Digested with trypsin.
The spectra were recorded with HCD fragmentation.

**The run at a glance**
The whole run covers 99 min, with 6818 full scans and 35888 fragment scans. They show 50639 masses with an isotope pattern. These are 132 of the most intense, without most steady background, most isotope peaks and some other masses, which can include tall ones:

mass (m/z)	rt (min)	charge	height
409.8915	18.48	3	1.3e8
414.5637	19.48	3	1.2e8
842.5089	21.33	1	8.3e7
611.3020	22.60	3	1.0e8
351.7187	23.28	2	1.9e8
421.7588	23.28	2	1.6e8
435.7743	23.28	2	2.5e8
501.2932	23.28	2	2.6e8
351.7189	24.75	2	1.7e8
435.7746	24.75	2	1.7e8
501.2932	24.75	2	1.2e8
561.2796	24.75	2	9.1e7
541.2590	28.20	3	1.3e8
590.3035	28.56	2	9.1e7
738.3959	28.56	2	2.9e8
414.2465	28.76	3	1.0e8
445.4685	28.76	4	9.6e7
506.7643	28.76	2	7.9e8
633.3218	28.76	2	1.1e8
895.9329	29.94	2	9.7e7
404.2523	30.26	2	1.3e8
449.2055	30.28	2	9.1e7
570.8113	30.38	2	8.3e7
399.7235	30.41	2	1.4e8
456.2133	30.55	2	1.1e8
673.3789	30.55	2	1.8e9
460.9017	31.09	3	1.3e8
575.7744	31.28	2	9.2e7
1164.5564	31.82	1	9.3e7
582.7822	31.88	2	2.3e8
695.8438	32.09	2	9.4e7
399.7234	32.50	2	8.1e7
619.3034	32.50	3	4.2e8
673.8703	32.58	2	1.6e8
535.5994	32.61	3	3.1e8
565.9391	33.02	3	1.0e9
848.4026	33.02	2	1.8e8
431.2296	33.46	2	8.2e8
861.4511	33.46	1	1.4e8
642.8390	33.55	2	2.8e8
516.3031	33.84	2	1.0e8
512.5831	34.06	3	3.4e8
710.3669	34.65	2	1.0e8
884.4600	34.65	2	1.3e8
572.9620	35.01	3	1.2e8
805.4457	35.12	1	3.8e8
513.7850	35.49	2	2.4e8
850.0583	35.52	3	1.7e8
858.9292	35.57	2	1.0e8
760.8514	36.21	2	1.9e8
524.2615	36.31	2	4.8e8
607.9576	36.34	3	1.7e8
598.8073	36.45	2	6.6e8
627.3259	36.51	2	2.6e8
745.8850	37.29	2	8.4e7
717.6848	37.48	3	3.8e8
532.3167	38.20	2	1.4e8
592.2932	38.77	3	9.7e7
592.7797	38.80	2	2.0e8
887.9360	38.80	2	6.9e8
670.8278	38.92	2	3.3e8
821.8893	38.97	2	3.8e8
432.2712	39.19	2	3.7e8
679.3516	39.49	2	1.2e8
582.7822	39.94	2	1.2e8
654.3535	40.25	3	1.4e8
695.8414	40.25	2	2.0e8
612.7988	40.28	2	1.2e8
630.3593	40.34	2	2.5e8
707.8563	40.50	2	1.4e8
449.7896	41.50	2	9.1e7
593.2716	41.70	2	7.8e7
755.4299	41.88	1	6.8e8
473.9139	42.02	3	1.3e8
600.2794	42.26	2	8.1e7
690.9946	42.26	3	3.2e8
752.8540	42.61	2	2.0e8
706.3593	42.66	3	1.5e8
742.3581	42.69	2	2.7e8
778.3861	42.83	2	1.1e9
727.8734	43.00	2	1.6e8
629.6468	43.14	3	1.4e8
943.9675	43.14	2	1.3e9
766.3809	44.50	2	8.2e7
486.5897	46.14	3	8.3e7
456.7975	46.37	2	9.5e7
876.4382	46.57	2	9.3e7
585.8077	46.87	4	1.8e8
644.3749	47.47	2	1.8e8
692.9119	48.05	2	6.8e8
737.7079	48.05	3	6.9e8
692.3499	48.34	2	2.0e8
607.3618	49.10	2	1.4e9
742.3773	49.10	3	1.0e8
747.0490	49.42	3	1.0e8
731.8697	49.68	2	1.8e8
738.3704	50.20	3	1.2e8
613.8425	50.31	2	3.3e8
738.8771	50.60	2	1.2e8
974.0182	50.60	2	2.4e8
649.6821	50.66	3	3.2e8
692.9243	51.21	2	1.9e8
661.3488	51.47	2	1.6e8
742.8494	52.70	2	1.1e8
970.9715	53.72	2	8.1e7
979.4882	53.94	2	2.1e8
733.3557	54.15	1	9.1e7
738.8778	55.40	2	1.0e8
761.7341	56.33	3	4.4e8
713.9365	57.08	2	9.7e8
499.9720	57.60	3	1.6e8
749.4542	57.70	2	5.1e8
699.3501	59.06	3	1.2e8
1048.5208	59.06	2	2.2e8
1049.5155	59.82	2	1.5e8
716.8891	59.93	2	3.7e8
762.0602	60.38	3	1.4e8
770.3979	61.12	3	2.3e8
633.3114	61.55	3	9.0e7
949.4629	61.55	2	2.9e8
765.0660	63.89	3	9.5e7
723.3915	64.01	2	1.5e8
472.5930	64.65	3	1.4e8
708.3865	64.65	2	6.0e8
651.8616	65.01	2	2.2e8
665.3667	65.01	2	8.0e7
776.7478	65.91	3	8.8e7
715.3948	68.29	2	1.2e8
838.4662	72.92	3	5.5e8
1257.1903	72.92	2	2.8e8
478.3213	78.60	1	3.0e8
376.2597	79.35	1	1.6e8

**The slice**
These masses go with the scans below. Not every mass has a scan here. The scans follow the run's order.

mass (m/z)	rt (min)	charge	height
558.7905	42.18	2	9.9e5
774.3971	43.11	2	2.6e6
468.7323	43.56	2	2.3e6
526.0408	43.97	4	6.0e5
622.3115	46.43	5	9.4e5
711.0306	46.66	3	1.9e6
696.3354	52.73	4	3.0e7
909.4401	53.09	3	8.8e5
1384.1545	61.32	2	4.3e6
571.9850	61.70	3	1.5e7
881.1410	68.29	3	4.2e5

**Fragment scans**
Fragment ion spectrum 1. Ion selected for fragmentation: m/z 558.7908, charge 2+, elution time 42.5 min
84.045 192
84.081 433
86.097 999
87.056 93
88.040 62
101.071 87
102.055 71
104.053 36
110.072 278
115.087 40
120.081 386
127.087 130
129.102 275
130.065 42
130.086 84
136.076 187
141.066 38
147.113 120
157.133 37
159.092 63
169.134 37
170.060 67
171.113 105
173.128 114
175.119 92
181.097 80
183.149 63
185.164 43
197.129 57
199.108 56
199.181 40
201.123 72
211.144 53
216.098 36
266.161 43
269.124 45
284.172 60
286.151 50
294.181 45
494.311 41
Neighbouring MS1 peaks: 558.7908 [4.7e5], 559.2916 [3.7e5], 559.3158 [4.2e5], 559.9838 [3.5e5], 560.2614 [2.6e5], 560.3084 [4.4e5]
Match: PTVYTNFFK, 40% or anything else, 60%
Peak annotations:
K-17 immonium	84.081
N immonium	87.056
F immonium	120.081
y1-18	129.102
y1-17	130.086
Y immonium	136.076
y1	147.113
a2	171.113
b2-18	181.097
b2	199.108
y2	294.181

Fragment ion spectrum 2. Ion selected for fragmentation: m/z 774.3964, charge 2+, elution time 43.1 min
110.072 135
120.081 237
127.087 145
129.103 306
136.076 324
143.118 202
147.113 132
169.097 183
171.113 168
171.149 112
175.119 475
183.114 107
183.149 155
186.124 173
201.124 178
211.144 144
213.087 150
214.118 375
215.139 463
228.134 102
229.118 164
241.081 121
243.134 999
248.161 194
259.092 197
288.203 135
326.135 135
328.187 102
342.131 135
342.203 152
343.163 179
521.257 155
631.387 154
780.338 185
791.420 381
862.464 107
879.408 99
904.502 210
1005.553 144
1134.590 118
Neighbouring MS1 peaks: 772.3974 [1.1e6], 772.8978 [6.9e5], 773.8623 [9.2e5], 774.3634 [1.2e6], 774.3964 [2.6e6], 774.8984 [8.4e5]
Match: IEVVDLVSGDSGETK, 99%
Peak annotations:
y1-18	129.103
y1	147.113
a2	215.139
b2	243.134
y2	248.161
int EVV	328.187
b3	342.203
y5	521.257
y8	780.338
y9	879.408

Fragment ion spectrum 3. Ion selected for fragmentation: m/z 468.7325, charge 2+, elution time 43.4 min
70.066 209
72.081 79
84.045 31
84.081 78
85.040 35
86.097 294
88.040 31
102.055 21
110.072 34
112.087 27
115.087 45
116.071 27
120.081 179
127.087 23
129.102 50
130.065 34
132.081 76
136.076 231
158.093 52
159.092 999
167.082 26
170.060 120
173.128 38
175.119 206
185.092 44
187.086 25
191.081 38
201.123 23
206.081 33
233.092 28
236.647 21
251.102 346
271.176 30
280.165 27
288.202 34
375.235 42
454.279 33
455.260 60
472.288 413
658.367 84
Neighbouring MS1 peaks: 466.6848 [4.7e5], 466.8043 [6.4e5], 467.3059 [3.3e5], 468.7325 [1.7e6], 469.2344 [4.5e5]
Match: DYWPSLR, 99%
Peak annotations:
P immonium	70.066
L/I immonium	86.097
a1	88.040
R-17 immonium	112.087
Y immonium	136.076
y1-17	158.093
W immonium	159.092
int PS-18	167.082
int SL-28	173.128
y1	175.119
int PS	185.092
int SL	201.123
y4^2	236.647
a2	251.102
y2-17	271.176
y2	288.202
y3	375.235
y4-18	454.279
y4-17	455.260
y4	472.288
y5	658.367

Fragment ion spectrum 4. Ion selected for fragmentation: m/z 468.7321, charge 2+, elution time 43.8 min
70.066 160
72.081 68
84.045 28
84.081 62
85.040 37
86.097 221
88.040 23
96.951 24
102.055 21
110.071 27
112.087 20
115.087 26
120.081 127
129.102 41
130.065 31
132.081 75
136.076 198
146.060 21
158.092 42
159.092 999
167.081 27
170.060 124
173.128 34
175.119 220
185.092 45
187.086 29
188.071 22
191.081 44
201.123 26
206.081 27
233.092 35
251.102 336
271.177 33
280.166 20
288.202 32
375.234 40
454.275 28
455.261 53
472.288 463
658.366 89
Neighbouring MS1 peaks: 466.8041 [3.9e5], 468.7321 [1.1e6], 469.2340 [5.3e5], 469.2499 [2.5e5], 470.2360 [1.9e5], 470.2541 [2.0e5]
Same precursor as scan 3 and at about the same time. Recurring here: that scan's y1, y2, y3, y4 and y5.
Match: DYWPSLR, 99%
Peak annotations:
P immonium	70.066
L/I immonium	86.097
a1	88.040
R-17 immonium	112.087
Y immonium	136.076
y1-17	158.092
W immonium	159.092
int PS-18	167.081
int SL-28	173.128
y1	175.119
int PS	185.092
int SL	201.123
a2	251.102
y2-17	271.177
y2	288.202
y3	375.234
y4-18	454.275
y4-17	455.261
y4	472.288
y5	658.366

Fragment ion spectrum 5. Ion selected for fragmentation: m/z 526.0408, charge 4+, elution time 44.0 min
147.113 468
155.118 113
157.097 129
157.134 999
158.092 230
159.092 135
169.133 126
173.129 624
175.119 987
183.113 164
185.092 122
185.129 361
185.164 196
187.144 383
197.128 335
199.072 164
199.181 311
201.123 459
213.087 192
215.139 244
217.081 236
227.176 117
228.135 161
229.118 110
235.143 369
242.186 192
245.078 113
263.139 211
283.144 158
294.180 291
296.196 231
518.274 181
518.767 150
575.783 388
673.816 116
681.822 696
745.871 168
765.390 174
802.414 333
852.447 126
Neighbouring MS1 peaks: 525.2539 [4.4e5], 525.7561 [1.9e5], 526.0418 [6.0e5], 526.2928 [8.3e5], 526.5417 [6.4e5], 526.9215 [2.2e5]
Match: AILTVLKPDDRNSFNLER, 80% or anything else, 20%
Peak annotations:
a2	157.134
y1-17	158.092
int TV-28	173.129
y1	175.119
int TV-18	183.113
int PD-28	185.092
b2	185.129
int LT-28	187.144
int LT-18	197.128
int IL-28	199.181
int TV	201.123
int PD	213.087
int LT	215.139
int IL	227.176
int NL	228.135
int LK	242.186
y8^2	518.274
y9^2	575.783
y11^2	681.822
y12^2	745.871
y6	765.390
y13^2	802.414

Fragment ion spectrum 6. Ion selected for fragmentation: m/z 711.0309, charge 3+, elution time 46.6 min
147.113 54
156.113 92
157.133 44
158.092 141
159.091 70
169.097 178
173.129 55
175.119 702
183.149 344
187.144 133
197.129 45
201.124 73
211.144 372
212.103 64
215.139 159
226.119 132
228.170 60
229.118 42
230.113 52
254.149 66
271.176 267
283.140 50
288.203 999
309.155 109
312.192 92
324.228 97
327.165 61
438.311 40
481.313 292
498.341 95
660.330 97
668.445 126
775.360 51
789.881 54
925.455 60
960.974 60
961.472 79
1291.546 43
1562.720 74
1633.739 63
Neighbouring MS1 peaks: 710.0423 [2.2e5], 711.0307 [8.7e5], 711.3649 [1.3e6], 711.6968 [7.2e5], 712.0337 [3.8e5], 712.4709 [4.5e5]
Match: LPAGTIAYLANRDDNE(+14.02)DLR, 25% or LPAGTIAYLANRDDNED(+14.02)LR, 15% or anything else, 60%
These differ only in where the modification sits.
Peak annotations (first sequence):
y1-17	158.092
int PA	169.097
y1	175.119
a2	183.149
int TI-28	187.144
int TI-18	197.129
int DL-28	201.124
b2	211.144
int AGT-18	212.103
int TI	215.139
int PAG	226.119
int DL	229.118
int AGT	230.113
y2-17	271.176
y2	288.203
int PAGT	327.165
y5	660.330
y6	775.360
y13^2	789.881
y16^2	925.455
y17^2	960.974
y17^2 iso1	961.472

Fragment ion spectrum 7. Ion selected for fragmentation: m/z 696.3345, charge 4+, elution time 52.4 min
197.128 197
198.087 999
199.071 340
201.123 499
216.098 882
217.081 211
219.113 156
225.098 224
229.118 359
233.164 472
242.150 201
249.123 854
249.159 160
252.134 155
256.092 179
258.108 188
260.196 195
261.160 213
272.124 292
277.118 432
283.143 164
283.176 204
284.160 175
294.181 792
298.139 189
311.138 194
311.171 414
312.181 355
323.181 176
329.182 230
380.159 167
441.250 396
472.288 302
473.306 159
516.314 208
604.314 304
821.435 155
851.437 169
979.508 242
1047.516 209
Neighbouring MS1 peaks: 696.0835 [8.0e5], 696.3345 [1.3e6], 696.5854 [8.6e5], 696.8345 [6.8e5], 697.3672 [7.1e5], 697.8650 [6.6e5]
Match: NTIFESGTDAAFASHK(+58.01)TNEVYFFK, 30% or anything else, 70%
Peak annotations:
b2-18	198.087
b2-17	199.071
b2	216.098
int DAA	258.108
y2	294.181
b3-18	311.171
b3	329.182
y3	441.250
y4	604.314
y8	1047.516

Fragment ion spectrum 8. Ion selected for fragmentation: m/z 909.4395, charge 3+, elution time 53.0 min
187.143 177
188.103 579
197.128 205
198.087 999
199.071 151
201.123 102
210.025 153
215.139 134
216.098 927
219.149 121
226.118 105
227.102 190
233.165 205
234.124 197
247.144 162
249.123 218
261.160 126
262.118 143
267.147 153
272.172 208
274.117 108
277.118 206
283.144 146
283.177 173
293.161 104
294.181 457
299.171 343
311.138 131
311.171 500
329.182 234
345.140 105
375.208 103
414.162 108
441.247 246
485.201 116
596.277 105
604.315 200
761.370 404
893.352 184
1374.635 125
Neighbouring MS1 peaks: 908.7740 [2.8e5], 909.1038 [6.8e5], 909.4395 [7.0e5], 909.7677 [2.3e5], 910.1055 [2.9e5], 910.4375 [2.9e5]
Match: NTIFESGTDAAFASHKTNEVYFFK as its M+2 isotope, 60% or anything else, 40%
Peak annotations:
int TI-28	187.143
a2	188.103
int TI-18	197.128
b2-18	198.087
b2-17	199.071
int TI	215.139
b2	216.098
int IF-28	233.165
int FE-28	249.123
int IF	261.160
int FE	277.118
int YF-28	283.144
y2	294.181
int YF	311.138
b3-18	311.171
b3	329.182
int TNE	345.140
y3	441.247
y4	604.315

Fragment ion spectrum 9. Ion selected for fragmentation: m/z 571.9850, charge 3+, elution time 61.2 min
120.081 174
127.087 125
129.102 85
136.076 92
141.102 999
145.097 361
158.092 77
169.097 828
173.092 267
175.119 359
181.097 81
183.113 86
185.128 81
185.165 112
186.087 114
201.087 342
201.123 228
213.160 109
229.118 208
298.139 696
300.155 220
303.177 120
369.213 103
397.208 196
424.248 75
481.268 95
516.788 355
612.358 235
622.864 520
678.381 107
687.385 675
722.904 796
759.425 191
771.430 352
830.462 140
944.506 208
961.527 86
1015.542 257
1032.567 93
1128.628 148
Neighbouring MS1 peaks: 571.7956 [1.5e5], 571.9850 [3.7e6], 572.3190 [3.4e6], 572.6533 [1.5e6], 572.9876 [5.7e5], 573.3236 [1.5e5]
Match: ATPAEVLANAFGLRQR, 99%
Peak annotations:
F immonium	120.081
int PA-28	141.102
a2	145.097
y1-17	158.092
int PA	169.097
b2	173.092
y1	175.119
int LA	185.128
int VL-28	185.165
int AN	186.087
int AE	201.087
int EV-28	201.123
int VL	213.160
int EV	229.118
int PAE	298.139
int AEV	300.155
y2	303.177
int PAEV	397.208
y7^2	424.248
y8^2	481.268
y9^2	516.788
y5-17	612.358
y11^2	622.864
y12-18^2	678.381
y12^2	687.385
y13^2	722.904
y6-17	759.425
y14^2	771.430
y7-17	830.462
y8-17	944.506
y8	961.527
y9-17	1015.542
y9	1032.567
y10-17	1128.628

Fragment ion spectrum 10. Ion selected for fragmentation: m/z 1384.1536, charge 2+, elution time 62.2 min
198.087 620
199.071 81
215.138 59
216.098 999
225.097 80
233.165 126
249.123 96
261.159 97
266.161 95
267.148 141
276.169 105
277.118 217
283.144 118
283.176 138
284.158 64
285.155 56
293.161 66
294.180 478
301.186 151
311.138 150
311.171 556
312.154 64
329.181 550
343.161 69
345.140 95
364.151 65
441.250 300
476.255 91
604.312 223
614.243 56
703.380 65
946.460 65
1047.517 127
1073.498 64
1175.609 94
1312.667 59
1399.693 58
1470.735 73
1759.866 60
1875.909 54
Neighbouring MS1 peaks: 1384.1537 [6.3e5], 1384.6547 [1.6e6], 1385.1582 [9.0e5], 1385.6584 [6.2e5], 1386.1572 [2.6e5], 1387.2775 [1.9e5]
Match: no reliable match

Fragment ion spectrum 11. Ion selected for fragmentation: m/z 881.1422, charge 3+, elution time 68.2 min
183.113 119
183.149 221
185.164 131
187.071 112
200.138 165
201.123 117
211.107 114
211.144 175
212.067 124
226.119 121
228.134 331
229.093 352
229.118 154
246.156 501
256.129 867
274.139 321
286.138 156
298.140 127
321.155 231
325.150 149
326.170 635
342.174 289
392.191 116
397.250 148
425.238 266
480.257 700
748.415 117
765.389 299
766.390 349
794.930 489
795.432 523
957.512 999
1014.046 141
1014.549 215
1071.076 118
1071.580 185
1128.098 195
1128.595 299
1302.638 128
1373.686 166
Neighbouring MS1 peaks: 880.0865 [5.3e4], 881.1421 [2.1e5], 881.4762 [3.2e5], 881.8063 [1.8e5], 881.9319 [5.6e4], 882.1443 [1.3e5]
Match: SSVINNLPLDVVAATFNLQRNEAR, 90%
Peak annotations:
y2	246.156
b3-18	256.129
b3	274.139
int PLD	326.170
int INN	342.174
int PLDV	425.238
y14^2	794.930
y14^2 iso1	795.432
y17^2	957.512
y18^2	1014.046
y18^2 iso1	1014.549
y19^2	1071.076
y19^2 iso1	1071.580
y20^2	1128.098
y20^2 iso1	1128.595
y12-17	1373.686

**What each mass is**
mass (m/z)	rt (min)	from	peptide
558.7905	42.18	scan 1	PTVYTNFFK (only a guess)
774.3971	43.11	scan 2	IEVVDLVSGDSGETK
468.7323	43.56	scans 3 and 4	DYWPSLR
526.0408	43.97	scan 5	AILTVLKPDDRNSFNLER (uncertain)
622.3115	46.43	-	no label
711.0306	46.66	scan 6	LPAGTIAYLANRDDNE(+14.02)DLR (only a guess)
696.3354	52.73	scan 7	NTIFESGTDAAFASHK(+58.01)TNEVYFFK (only a guess)
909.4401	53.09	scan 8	NTIFESGTDAAFASHKTNEVYFFK as its M+2 isotope (uncertain)
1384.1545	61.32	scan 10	no label
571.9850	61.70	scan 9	ATPAEVLANAFGLRQR
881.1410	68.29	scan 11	SSVINNLPLDVVAATFNLQRNEAR